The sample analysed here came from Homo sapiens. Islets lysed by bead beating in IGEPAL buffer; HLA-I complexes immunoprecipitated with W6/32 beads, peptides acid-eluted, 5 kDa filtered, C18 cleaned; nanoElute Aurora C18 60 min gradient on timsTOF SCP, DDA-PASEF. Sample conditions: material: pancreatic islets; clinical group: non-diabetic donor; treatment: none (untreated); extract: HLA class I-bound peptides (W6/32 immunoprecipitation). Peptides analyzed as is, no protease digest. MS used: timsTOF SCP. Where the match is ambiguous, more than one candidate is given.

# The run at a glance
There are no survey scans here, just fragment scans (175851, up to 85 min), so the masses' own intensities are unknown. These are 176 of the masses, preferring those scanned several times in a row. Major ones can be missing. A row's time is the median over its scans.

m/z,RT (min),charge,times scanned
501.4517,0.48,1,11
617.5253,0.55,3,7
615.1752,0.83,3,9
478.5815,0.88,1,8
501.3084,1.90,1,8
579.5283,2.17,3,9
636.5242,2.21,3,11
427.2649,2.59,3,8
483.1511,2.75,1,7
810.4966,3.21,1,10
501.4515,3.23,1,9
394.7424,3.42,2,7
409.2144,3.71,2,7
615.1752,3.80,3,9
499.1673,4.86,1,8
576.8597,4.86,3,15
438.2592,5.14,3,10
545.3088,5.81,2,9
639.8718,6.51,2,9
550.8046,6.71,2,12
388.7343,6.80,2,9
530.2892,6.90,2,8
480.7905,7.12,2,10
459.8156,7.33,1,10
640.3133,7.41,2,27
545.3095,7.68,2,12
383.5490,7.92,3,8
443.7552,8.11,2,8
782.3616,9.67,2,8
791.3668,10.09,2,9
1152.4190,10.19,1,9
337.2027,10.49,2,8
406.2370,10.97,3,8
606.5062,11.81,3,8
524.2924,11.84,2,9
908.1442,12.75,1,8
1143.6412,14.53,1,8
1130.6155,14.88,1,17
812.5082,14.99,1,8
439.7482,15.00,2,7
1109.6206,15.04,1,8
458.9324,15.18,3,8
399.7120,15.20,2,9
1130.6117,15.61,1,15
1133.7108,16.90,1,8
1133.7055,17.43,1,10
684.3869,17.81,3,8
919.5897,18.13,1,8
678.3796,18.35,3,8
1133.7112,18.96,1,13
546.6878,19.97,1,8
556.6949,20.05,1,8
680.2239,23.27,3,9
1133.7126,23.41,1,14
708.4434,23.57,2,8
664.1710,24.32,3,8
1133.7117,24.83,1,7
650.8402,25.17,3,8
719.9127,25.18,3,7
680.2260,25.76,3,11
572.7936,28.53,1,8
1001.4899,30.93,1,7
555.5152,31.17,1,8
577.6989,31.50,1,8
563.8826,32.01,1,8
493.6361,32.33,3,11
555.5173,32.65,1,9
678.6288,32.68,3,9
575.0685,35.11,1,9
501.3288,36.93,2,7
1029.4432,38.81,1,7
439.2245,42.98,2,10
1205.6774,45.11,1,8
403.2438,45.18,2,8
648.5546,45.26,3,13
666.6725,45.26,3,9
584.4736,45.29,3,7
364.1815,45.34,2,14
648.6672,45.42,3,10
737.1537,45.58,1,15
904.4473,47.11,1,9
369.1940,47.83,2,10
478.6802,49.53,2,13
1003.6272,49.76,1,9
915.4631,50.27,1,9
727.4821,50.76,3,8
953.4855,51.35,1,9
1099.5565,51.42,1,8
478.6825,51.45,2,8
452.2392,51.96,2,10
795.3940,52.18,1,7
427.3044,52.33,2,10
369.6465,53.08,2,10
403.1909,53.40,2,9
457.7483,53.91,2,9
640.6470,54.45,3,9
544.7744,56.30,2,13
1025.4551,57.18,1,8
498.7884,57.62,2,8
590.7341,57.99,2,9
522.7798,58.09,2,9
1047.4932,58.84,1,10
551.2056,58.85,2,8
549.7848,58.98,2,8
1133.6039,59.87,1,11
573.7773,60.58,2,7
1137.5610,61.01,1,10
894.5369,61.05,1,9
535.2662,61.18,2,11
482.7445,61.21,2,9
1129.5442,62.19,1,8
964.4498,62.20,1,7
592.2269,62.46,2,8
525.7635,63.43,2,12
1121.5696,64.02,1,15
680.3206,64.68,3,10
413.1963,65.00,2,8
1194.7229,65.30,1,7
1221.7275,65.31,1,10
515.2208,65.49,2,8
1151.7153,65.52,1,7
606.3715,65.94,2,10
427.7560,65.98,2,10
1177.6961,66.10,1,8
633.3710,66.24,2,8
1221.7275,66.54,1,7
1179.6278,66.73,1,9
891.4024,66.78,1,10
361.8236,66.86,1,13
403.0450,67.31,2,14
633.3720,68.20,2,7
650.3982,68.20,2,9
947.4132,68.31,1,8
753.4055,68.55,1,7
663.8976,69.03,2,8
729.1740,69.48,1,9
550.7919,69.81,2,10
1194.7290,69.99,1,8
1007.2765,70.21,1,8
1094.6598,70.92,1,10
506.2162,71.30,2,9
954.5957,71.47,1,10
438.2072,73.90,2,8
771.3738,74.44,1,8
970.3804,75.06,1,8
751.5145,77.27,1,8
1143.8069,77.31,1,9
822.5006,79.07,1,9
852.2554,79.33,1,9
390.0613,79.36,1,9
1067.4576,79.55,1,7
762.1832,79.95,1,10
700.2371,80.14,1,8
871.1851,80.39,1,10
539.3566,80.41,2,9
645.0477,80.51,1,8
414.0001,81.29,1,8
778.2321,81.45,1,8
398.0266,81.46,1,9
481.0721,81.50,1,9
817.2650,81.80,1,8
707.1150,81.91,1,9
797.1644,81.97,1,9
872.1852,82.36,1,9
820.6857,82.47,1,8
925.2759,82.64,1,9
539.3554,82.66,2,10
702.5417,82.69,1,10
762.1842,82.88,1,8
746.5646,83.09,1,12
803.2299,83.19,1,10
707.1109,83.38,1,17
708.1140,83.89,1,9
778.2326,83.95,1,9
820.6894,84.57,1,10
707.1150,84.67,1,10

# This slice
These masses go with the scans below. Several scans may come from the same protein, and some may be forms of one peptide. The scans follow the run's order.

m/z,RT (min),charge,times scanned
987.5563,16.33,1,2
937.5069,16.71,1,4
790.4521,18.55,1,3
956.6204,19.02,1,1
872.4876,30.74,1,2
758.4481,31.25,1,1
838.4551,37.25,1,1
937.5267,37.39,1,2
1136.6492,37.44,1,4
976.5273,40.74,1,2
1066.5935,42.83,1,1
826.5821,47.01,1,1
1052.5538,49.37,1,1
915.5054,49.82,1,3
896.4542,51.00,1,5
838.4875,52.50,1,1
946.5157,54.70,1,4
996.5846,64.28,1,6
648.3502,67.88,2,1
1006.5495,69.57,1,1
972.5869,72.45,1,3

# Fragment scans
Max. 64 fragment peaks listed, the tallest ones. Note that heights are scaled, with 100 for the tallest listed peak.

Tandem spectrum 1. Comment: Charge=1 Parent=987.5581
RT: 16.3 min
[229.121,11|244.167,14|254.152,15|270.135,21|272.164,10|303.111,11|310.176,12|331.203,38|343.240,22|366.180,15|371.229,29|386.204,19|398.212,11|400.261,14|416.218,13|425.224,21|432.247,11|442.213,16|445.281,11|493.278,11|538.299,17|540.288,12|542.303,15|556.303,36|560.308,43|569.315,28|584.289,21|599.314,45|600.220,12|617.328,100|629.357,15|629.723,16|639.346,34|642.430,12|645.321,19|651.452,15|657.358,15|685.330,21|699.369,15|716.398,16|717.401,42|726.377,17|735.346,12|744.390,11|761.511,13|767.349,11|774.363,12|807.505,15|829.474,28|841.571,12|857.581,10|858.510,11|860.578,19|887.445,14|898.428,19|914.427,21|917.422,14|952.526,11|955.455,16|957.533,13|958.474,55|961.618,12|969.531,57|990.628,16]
Annotated peaks:
617.328,y6
969.531,precursor-H2O
599.314,y6-H2O
560.308,y5
331.203,y3
556.303,b6
639.346,b7-H2O
371.229,b4
829.474,y8
343.240,a4
386.204,internal VGQT
538.299,b6-H2O
726.377,b8-H2O
716.398,y7
629.357,a7
699.369,y7-NH3
542.303,y5-H2O
657.358,b7
244.167,y2
744.390,b8
432.247,y4
272.164,b3
Top candidate: ASLVGQTSPK
Match confidence: 99%
Source protein: Nucleolar protein 58 (NOP58, Q9Y2X3)

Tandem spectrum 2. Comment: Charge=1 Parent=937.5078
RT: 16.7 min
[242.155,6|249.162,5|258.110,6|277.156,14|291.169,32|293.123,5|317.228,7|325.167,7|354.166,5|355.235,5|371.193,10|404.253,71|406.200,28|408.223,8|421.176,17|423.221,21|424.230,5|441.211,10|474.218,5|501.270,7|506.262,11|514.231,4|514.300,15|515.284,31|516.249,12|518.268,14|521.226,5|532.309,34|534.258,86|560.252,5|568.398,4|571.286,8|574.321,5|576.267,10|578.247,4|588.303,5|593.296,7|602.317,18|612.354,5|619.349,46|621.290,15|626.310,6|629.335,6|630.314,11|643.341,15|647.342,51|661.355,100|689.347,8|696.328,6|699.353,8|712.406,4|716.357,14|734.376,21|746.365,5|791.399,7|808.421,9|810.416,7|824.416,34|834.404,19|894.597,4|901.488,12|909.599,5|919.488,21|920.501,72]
Annotated peaks:
661.355,y6
534.258,b4
404.253,y4
647.342,b5
619.349,a5
824.416,y7
532.309,y5
291.169,y3
515.284,y5-NH3
406.200,b3
919.488,precursor-H2O
734.376,b6
421.176,internal YEQ
514.300,y5-H2O
643.341,y6-H2O
716.357,b6-H2O
277.156,b2
516.249,b4-H2O
630.314,b5-NH3
506.262,a4
371.193,internal EQL
791.399,b7
258.110,internal EQ
242.155,internal QL
629.335,b5-H2O
249.162,a2
Top candidate: LYEQLSGK
Match confidence: 99%
Source protein: Phosphatidylethanolamine-binding protein 1 (PEBP1, P30086)

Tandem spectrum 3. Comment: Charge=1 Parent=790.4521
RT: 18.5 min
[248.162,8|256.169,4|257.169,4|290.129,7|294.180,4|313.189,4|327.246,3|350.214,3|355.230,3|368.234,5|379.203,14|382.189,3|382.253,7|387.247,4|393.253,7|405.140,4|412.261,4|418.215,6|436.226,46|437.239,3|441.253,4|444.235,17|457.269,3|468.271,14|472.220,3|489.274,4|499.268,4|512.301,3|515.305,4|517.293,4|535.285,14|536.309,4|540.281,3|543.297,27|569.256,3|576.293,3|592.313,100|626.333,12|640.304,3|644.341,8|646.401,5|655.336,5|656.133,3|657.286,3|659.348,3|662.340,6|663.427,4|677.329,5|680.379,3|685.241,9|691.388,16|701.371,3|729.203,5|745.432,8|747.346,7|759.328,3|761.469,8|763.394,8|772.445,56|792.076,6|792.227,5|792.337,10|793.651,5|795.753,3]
Annotated peaks:
592.313,y6
772.445,precursor-H2O
436.226,y4
543.297,b6
691.388,y7
379.203,y3
535.285,y5
626.333,b7-H2O
248.162,y2
644.341,b7
418.215,y4-H2O
517.293,y5-H2O
313.189,internal VGVG
256.169,b3
515.305,a6
412.261,b5
327.246,a4
355.230,b4
Top candidate: VVGVGMTK
Match confidence: 99%
Source protein: Sterol carrier protein 2 (SCP2, P22307)

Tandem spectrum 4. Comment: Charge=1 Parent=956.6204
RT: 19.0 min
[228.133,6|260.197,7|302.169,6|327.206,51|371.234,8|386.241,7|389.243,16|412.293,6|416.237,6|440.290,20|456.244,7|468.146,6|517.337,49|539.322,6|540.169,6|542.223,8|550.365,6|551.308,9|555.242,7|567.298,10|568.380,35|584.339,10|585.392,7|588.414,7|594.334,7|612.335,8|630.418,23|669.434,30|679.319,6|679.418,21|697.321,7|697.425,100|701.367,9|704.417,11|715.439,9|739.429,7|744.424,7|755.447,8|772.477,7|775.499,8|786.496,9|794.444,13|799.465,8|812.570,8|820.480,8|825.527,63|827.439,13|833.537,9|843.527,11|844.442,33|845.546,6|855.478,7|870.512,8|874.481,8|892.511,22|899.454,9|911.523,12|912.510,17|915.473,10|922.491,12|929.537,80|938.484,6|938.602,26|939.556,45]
Annotated peaks:
697.425,b7
825.527,b8
327.206,b4
517.337,y4
568.380,b6
669.434,a7
938.602,precursor-H2O
630.418,y5
679.418,b7-H2O
440.290,b5
389.243,y3
843.527,y8
786.496,y7
371.234,y3-H2O
260.197,y2
386.241,internal KEK
412.293,a5
550.365,b6-H2O
228.133,b3
Top candidate: LGGVIKEKL
Match confidence: 99%
Source protein: Nucleolar protein 58 (NOP58, Q9Y2X3)

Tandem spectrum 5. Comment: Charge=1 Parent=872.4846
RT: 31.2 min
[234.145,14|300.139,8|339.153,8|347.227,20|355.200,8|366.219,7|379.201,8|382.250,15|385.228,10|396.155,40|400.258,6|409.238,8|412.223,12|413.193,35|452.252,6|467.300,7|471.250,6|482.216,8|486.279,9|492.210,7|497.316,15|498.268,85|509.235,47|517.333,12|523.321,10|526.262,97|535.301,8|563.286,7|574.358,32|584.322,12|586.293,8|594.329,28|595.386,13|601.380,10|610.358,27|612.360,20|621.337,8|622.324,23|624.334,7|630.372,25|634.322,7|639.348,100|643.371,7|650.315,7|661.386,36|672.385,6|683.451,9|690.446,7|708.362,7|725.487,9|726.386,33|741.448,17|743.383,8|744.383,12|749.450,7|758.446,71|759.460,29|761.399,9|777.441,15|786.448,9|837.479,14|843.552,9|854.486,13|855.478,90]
Annotated peaks:
639.348,b7
526.262,b6
855.478,precursor-NH3
498.268,a6
758.446,y8
509.235,b6-NH3
396.155,b5-NH3
661.386,y7
726.386,b8
574.358,y6
759.460,y8 13C
622.324,b7-NH3
347.227,y3
234.145,y2
854.486,precursor-H2O
412.223,internal PSGGL
517.333,y5
621.337,b7-H2O
643.371,y7-H2O
708.362,b8-H2O
Top candidate: NPSGGLISK
Match confidence: 99%
Source protein: Sterol carrier protein 2 (SCP2, P22307)

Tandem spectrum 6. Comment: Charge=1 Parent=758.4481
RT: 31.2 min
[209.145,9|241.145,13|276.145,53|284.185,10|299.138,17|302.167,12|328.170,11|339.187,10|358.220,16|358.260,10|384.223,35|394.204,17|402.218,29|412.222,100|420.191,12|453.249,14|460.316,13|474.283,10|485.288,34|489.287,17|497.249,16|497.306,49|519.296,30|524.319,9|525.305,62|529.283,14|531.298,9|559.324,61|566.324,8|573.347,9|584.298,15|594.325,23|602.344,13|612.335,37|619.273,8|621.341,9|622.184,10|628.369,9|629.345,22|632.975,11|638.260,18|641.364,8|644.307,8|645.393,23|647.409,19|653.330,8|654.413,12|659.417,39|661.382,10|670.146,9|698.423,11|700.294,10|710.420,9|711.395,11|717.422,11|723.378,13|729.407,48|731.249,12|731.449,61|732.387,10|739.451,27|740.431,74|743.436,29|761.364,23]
Against scan 5, this peptide measures about 114.04 Da lighter. The peaks in common include that scan's y7. Shifted by that mass: scan 5's b6 to 412.222 (b5 here), b7 to 525.305 (b6 here), b8 to 612.335 (b7 here), y6 to 460.316 (y4 here).
Annotated peaks:
412.222,b5
740.431,precursor-H2O
525.305,b6
497.306,a6
612.335,b7
384.223,a5
594.325,b7-H2O
394.204,b5-H2O
299.138,b4
460.316,y4
661.382,y7
Top candidate: PSGGLISK
Match confidence: 95%
Source protein: Sterol carrier protein 2 (SCP2, P22307)

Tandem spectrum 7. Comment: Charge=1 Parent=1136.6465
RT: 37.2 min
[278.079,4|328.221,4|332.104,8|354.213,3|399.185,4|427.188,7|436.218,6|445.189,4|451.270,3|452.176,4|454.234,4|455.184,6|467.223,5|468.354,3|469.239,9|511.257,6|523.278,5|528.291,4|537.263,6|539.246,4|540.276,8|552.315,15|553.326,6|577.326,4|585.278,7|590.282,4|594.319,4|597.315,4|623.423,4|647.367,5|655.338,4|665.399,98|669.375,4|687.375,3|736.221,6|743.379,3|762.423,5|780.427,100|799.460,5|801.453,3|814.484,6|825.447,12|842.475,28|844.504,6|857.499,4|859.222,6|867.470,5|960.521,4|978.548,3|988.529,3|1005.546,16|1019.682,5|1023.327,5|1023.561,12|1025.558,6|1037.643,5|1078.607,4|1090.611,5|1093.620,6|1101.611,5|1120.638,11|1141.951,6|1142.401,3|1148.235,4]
Annotated peaks:
780.427,y6
665.399,y5
842.475,b7
1005.546,b8
825.447,b7-NH3
332.104,internal DDT
814.484,a7
762.423,y6-H2O
454.234,b4-H2O
445.189,internal IDDT
451.270,y3
Top candidate: KIDDTIRYL
Match confidence: 98%
Source protein: WD repeat-containing protein 82 (WDR82, Q6UXN9)

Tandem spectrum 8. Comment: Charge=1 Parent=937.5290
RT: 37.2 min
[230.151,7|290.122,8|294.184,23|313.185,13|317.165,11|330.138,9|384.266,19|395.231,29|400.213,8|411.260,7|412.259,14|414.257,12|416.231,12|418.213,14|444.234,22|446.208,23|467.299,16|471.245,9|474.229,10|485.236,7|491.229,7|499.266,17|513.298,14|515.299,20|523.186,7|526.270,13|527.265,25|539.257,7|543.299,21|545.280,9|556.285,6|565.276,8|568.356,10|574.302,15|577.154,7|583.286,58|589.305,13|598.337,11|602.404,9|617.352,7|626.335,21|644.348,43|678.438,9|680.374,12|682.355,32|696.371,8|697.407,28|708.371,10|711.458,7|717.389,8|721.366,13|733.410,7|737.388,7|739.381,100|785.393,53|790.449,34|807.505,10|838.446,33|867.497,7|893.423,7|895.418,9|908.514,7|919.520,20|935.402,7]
Against scan 3, this peptide measures about 147.08 Da heavier. The peaks in common include that scan's b5, b6 and b7. Moved by the same mass: scan 3's y2 to 395.231 (y3 here), y3 to 526.270 (y4 here), y5 to 682.355 (y6 here), y6 to 739.381 (y7 here), y7 to 838.446 (y8 here).
Annotated peaks:
739.381,y7
583.286,y5
644.348,b7
838.446,y8
682.355,y6
395.231,y3
294.184,y2
543.299,b6
626.335,b7-H2O
515.299,a6
919.520,precursor-H2O
384.266,a5
418.213,internal GMTK
412.259,b5
313.185,internal VGVG
526.270,y4
721.366,y7-H2O
565.276,y5-H2O
290.122,internal GMT
230.151,internal TK
Top candidate: VVGVGMTKF
Match confidence: 99%
Source protein: Sterol carrier protein 2 (SCP2, P22307)

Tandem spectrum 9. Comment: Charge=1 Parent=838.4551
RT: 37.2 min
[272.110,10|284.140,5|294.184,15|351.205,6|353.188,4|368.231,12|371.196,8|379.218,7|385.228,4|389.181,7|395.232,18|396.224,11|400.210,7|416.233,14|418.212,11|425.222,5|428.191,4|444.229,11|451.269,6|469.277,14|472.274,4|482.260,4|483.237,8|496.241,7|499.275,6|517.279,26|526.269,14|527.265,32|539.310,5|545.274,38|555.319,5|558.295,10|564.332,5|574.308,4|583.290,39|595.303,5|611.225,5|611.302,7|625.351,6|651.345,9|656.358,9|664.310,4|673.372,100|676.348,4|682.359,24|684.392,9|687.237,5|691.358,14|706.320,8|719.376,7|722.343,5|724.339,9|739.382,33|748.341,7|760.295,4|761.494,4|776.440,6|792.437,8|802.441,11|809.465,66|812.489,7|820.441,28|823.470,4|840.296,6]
Relative to scan 8, the neutral mass is about 99.07 Da lighter. Recurring here: that scan's y2, y3, y4, y5, y6 and y7. Shifted by that mass: scan 8's b6 to 444.229 (b5 here), b7 to 545.274 (b6 here).
Annotated peaks:
673.372,b7
583.290,y5
545.274,b6
739.382,y7
527.265,b6-H2O
820.441,precursor-H2O
517.279,a6
682.359,y6
395.232,y3
294.184,y2
416.233,a5
526.269,y4
418.212,internal GMTK
444.229,b5
389.181,internal VGMT
Top candidate: VGVGMTKF
Match confidence: 99%
Source protein: Sterol carrier protein 2 (SCP2, P22307)

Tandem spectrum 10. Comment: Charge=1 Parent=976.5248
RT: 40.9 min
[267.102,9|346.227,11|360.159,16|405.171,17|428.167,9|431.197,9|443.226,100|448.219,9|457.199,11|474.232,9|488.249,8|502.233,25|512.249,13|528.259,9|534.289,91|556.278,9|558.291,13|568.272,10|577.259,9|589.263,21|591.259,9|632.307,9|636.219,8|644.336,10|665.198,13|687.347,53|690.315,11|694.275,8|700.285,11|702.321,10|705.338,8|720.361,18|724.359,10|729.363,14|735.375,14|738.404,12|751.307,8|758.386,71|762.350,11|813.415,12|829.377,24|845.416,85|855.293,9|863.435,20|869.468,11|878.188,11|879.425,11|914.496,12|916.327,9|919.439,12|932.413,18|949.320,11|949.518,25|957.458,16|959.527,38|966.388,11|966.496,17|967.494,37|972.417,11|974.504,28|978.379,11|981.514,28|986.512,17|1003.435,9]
Annotated peaks:
443.226,b4
534.289,y5
845.416,b8
758.386,b7
687.347,b6
720.361,y7
360.159,internal DPF
431.197,internal ADPF
Top candidate: KQADPFASL
Match confidence: 99%
Source protein: Hippocampus abundant transcript-like protein 1 (MFSD14B, Q5SR56)

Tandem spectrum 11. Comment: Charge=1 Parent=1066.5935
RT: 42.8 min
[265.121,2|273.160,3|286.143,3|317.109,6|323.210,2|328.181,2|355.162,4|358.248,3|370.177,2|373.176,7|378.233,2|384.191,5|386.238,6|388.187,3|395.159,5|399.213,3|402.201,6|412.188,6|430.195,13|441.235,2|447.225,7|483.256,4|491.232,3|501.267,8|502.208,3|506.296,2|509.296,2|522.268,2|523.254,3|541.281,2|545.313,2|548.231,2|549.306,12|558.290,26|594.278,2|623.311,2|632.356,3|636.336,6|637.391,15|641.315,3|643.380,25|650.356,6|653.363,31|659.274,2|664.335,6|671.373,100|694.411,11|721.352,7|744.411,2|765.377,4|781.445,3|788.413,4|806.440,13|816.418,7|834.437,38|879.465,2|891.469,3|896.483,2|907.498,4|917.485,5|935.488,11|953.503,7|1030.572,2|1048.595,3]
Annotated peaks:
671.373,b7
834.437,b8
653.363,b7-H2O
558.290,b6
643.380,a7
637.391,y5
430.195,b5
806.440,a8
694.411,y6
935.488,b9
373.176,b4
816.418,b8-H2O
402.201,a5
386.238,internal SGKL
412.188,b5-H2O
917.485,b9-H2O
907.498,a9
781.445,y7
388.187,internal DSGK
273.160,internal SGK
286.143,b3
896.483,y8
265.121,internal YT
879.465,y8-NH3
509.296,y4
506.296,internal KLYT
Top candidate: GLDSGKLYTL
Match confidence: 99%
Source protein: Phosphatidylethanolamine-binding protein 1 (PEBP1, P30086)

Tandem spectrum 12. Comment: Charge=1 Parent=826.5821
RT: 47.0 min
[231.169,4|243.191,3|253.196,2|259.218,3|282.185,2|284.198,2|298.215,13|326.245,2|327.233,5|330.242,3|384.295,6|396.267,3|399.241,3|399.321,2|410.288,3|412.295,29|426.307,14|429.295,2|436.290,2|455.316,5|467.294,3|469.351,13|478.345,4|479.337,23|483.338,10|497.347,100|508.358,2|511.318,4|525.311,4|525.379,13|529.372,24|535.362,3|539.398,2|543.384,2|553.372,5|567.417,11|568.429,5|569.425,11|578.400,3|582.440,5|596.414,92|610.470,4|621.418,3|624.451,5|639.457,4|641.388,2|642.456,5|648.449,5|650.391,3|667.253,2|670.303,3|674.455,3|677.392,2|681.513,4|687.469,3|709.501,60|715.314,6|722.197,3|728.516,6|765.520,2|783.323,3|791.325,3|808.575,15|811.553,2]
Annotated peaks:
497.347,b5
596.414,b6
709.501,b7
412.295,internal LKAV
529.372,y5
479.337,b5-H2O
808.575,precursor-H2O
426.307,b4
298.215,b3
469.351,a5
642.456,y6
681.513,a7
231.169,y2
578.400,b6-H2O
330.242,y3
284.198,internal AVL
Top candidate: ALLKAVLV
Match confidence: 99%
Source protein: ATP-dependent RNA helicase DHX29 (DHX29, Q7Z478)

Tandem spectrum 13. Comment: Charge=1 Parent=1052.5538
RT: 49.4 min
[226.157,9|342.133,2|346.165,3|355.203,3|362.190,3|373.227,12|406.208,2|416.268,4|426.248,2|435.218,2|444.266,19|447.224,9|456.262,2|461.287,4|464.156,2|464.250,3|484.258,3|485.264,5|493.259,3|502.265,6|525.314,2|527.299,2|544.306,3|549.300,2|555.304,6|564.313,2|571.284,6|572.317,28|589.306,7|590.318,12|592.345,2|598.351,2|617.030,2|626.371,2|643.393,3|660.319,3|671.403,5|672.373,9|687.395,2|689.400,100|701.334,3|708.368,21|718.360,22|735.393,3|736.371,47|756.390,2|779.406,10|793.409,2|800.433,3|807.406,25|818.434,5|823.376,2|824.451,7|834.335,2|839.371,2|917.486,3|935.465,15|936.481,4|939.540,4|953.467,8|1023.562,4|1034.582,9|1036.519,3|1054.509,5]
Annotated peaks:
689.400,y6
736.371,b6
572.317,internal PKFAQ
807.406,b7
718.360,b6-H2O
708.368,a6
444.266,internal PKFA
935.465,b8
373.227,internal PKF
779.406,a7
226.157,internal PK
447.224,y4-NH3
672.373,y6-NH3
589.306,b5
502.265,internal EPKF
571.284,b5-H2O
818.434,y7
936.481,b8 13C
355.203,internal EPK
464.250,y4
800.433,y7-H2O
592.345,y5
Top candidate: FSEPKFAQV
Match confidence: 99%
Source protein: Uncharacterized protein C1orf198 (C1orf198, Q9H425)

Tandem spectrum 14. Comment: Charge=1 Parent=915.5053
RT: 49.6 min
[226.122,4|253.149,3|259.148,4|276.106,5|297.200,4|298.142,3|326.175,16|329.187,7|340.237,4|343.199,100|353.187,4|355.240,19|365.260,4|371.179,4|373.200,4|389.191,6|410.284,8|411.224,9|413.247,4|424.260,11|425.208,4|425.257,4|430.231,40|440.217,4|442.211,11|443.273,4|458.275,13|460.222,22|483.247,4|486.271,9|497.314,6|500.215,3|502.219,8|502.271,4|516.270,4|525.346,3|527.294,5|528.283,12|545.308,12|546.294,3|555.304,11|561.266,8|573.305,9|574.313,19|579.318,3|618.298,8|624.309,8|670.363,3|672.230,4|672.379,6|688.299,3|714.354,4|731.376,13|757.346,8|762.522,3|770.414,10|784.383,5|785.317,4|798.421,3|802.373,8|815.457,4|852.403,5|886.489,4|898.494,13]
Annotated peaks:
343.199,y3
430.231,y4
355.240,b4
731.376,y7
458.275,a5
898.494,precursor-NH3
545.308,a6
555.304,b6-H2O
486.271,b5
573.305,b6
618.298,y6
561.266,y5
389.191,internal IGMS
276.106,internal GMS
714.354,y7-NH3
226.122,internal PQ
798.421,b8
670.363,b7
Top candidate: ALIGMSPQV
Match confidence: 99%
Source protein: Anoctamin-10 (ANO10, Q9NW15)

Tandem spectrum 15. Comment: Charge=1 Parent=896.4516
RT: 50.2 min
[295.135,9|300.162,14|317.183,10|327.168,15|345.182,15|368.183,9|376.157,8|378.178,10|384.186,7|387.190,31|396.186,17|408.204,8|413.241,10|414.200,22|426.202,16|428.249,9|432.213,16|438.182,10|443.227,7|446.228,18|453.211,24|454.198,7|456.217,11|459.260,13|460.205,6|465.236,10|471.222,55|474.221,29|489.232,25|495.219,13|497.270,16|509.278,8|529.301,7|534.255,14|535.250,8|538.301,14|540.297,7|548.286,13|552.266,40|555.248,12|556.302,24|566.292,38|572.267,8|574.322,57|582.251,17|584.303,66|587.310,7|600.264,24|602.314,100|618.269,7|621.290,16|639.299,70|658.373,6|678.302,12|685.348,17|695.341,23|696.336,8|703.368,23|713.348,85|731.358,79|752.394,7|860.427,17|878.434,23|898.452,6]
Annotated peaks:
602.314,b7
713.348,b8-H2O
731.358,b8
639.299,y6
584.303,b7-H2O
574.322,a7
471.222,b6-H2O
552.266,y5
387.190,internal SGLE
489.232,b6
878.434,precursor-H2O
703.368,a8
414.200,b5-H2O
621.290,y6-H2O
432.213,b5
327.168,b4-H2O
345.182,b4
534.255,y5-H2O
300.162,internal GLE
465.236,y4
317.183,a4
295.135,y2
408.204,y3
535.250,y5-H2O 13C
752.394,y7
Top candidate: GSISSGLEF
Match confidence: 99%
Source protein: Ataxin-2 (ATXN2, Q99700)

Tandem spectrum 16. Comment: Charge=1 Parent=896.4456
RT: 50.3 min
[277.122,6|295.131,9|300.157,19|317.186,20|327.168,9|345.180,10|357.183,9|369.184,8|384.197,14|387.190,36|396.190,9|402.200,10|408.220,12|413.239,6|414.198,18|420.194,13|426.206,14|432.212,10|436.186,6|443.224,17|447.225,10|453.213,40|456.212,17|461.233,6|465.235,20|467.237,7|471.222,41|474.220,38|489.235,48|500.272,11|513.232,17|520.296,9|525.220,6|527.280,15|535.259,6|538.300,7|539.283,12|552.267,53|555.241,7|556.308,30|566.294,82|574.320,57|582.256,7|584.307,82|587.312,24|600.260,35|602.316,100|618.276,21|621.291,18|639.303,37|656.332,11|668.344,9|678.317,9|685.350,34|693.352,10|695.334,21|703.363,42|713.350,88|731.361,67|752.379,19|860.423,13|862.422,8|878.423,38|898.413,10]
The same precursor as scan 15 and at about the same time. Recurring here: that scan's b6, b7, b8, y2, y4, y5, y6 and y7.
Annotated peaks:
602.316,b7
713.350,b8-H2O
584.307,b7-H2O
731.361,b8
574.320,a7
552.267,y5
489.235,b6
703.363,a8
471.222,b6-H2O
878.423,precursor-H2O
639.303,y6
387.190,internal SGLE
317.186,a4
465.235,y4
752.379,y7
300.157,internal GLE
621.291,y6-H2O
414.198,b5-H2O
408.220,y3
447.225,y4-H2O
432.212,b5
345.180,b4
327.168,b4-H2O
295.131,y2
461.233,a6
277.122,y2-H2O
Top candidate: GSISSGLEF
Match confidence: 99%
Source protein: Ataxin-2 (ATXN2, Q99700)

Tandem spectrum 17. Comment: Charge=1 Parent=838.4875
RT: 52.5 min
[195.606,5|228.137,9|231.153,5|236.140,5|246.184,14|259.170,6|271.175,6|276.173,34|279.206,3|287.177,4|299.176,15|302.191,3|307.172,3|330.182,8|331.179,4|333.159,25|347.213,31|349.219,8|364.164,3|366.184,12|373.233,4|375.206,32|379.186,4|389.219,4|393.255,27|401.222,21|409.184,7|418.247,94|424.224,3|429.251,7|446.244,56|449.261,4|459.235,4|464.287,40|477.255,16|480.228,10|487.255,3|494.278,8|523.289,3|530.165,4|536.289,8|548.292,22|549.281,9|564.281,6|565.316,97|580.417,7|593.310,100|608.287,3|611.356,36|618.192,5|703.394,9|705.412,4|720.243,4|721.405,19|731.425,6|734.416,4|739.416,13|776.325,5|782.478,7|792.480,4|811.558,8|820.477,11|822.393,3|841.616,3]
Annotated peaks:
593.310,b6
565.316,a6
418.247,a5
446.244,b5
464.287,y4
611.356,y5
375.206,b4
347.213,a4
393.255,y3
721.405,b7
246.184,y2
366.184,internal FAF
820.477,precursor-H2O
703.394,b7-H2O
228.137,b3
494.278,internal FAFK
389.219,internal GIFA
Top candidate: GGIFAFKV
Match confidence: 99%
Source protein: Sterol carrier protein 2 (SCP2, P22307)

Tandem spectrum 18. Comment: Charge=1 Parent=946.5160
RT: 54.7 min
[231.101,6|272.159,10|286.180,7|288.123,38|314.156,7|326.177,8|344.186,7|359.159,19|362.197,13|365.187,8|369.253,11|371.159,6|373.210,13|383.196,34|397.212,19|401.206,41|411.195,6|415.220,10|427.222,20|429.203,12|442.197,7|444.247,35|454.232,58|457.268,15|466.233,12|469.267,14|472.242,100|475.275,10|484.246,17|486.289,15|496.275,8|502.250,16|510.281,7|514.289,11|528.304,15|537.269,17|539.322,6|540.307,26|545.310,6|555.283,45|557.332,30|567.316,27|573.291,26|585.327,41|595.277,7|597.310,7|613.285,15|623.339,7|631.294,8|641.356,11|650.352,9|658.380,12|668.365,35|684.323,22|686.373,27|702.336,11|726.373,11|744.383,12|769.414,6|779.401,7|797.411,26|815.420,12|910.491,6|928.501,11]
Annotated peaks:
472.242,b5
454.232,b5-H2O
401.206,b4
585.327,b6
288.123,internal SEA
668.365,b7-H2O
444.247,a5
383.196,b4-H2O
557.332,a6
686.373,b7
567.316,b6-H2O
797.411,b8-H2O
528.304,y5-H2O
457.268,y4-H2O
362.197,y3
373.210,a4
658.380,a7
815.420,b8
744.383,y7-H2O
928.501,precursor-H2O
475.275,y4
415.220,internal EALT
272.159,b3
344.186,y3-H2O
286.180,internal ALT
231.101,internal TE
Top candidate: ALSEALTEL
Match confidence: 99%
Source protein: Serine hydroxymethyltransferase, cytosolic (SHMT1, P34896)

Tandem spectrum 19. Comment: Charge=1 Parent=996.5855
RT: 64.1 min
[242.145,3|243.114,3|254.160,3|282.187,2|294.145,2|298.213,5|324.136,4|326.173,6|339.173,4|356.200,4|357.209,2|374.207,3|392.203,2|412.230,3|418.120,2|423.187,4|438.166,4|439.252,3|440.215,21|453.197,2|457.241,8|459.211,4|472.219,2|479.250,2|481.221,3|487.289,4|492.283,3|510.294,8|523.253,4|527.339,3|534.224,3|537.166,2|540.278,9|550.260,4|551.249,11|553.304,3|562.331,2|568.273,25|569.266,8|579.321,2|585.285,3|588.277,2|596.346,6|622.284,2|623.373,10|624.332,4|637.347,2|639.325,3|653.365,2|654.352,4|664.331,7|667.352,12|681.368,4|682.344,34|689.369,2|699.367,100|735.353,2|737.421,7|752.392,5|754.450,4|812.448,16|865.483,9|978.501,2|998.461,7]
Annotated peaks:
699.367,y6
682.344,y6-NH3
568.273,internal PDLNQ
440.215,internal PDLN
812.448,y7
623.373,b6
865.483,b8
510.294,b5
737.421,b7
326.173,internal IPD
298.213,b3
681.368,y6-H2O
487.289,y4
439.252,internal LIPD
374.207,y3
243.114,internal NQ
585.285,y5-NH3
492.283,b5-H2O
Top candidate: ALIPDLNQI
Match confidence: 99%
Source protein: Protein Hook homolog 1 (HOOK1, Q9UJC3)

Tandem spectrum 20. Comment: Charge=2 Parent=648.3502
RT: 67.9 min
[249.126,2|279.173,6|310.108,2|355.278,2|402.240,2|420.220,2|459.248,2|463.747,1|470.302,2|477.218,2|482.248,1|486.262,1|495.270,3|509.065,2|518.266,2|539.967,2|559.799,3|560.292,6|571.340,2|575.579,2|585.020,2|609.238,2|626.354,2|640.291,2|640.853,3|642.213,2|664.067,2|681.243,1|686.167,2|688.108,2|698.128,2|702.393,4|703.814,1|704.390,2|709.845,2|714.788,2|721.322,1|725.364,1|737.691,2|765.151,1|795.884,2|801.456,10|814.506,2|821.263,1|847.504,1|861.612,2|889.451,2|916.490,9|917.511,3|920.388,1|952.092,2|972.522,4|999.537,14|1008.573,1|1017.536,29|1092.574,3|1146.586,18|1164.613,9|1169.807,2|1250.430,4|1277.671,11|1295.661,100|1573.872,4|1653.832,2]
Annotated peaks:
1017.536,b9
1146.586,b10-H2O
999.537,b9-H2O
801.456,b7
916.490,b8
1164.613,b10
279.173,y2
702.393,b6
470.302,b4
355.278,b3
571.340,b5
725.364,y6
Top candidate: KLLDTMVDTFL
Match confidence: 98%
Source protein: Polyamine-modulated factor 1 (PMF1, Q6P1K2)

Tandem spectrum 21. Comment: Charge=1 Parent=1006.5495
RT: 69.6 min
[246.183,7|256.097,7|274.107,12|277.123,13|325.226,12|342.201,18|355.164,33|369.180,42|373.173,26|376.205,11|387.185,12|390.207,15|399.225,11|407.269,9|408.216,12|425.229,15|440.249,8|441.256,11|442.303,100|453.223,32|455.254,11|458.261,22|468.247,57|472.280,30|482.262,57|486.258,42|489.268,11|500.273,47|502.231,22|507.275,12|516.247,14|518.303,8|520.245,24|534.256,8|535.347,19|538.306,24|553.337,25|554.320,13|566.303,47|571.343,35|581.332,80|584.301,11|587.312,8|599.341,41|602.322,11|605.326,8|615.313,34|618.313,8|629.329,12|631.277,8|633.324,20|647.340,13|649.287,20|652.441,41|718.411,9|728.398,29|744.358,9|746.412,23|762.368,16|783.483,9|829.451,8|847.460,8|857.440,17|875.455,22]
Annotated peaks:
581.332,b6-H2O
482.262,b5-H2O
500.273,b5
599.341,b6
571.343,a6
472.280,a5
728.398,b7-H2O
373.173,internal DGTV
746.412,b7
875.455,b8
342.201,b3
857.440,b8-H2O
762.368,y7-H2O
390.207,y3-H2O
647.340,y6-H2O
408.216,y3
274.107,internal DGT
387.185,internal LDGT
489.268,y4-H2O
399.225,b4
718.411,a7
847.460,a8
256.097,internal DGT-H2O
Top candidate: LLDGTVFEI
Match confidence: 70%
Not ruled out: ASLDLVFEL [25%]
Source protein: Protein DGCR6L (DGCR6L, Q9BY27) (or a close relative), if the peptide is right

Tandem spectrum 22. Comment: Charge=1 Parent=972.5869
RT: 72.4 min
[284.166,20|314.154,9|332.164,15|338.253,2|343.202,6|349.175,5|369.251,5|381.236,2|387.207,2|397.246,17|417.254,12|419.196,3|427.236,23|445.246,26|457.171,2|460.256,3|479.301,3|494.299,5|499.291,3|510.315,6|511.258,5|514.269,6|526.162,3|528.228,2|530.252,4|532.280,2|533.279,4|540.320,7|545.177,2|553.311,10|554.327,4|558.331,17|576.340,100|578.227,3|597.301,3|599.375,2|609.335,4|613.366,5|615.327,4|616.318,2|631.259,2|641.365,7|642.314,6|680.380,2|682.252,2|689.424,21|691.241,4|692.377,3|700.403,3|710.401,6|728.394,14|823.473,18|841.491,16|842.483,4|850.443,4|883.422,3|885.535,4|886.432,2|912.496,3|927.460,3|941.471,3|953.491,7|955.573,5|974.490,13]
Annotated peaks:
576.340,y5
445.246,internal LPFS
689.424,y6
284.166,b3
823.473,b8-H2O
558.331,y5-H2O
397.246,b4
841.491,b8
332.164,internal PFS
728.394,b7
314.154,internal PFS-H2O
641.365,b6
710.401,b7-H2O
613.366,a6
369.251,a4
494.299,b5
955.573,precursor-NH3
842.483,b8 13C
885.535,y8
554.327,internal PVLPF
479.301,y4
700.403,a7
Top candidate: SPVLPFSII
Match confidence: 99%
Source protein: Tetratricopeptide repeat protein 7A (TTC7A, Q9ULT0)

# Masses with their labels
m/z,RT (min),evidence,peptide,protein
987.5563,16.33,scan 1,ASLVGQTSPK,NOP58
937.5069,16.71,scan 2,LYEQLSGK,PEBP1
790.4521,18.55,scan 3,VVGVGMTK,SCP2
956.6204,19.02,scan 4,LGGVIKEKL,NOP58
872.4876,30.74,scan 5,NPSGGLISK,SCP2
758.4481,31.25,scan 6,PSGGLISK,SCP2
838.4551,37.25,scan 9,VGVGMTKF,SCP2
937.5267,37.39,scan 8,VVGVGMTKF,SCP2
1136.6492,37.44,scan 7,KIDDTIRYL,WDR82
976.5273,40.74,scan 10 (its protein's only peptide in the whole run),KQADPFASL,MFSD14B (rests on one peptide)
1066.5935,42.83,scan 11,GLDSGKLYTL,PEBP1
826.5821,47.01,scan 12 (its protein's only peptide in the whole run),ALLKAVLV,DHX29 (rests on one peptide)
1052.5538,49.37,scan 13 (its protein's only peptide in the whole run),FSEPKFAQV,C1orf198 (rests on one peptide)
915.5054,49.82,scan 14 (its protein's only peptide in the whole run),ALIGMSPQV,ANO10 (rests on one peptide)
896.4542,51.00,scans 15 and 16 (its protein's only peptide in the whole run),GSISSGLEF,ATXN2 (rests on one peptide)
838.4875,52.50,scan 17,GGIFAFKV,SCP2
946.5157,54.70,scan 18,ALSEALTEL,SHMT1
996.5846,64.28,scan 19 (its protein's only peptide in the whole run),ALIPDLNQI,HOOK1 (rests on one peptide)
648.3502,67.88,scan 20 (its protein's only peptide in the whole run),KLLDTMVDTFL,PMF1 (rests on one peptide)
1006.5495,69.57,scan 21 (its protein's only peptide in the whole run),LLDGTVFEI (uncertain),"DGCR6L (or a close relative), if the peptide is right (rests on one peptide)"
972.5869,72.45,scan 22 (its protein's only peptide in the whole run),SPVLPFSII,TTC7A (rests on one peptide)

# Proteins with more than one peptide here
- Scans 1 and 4: 2 peptides of Nucleolar protein 58 (NOP58, Q9Y2X3). These scans cover residues 94-102 and 344-353 of its 529 residues.
- Scans 2 and 11: 2 peptides of Phosphatidylethanolamine-binding protein 1 (PEBP1, P30086). These scans cover residues 57-66 and 180-187 of its 187 residues.
- Scans 3, 5, 6, 8, 9 and 17: 6 peptides of Sterol carrier protein 2 (SCP2, P22307). These scans cover residues 16-24, 345-353 and 456-463 of its 547 residues.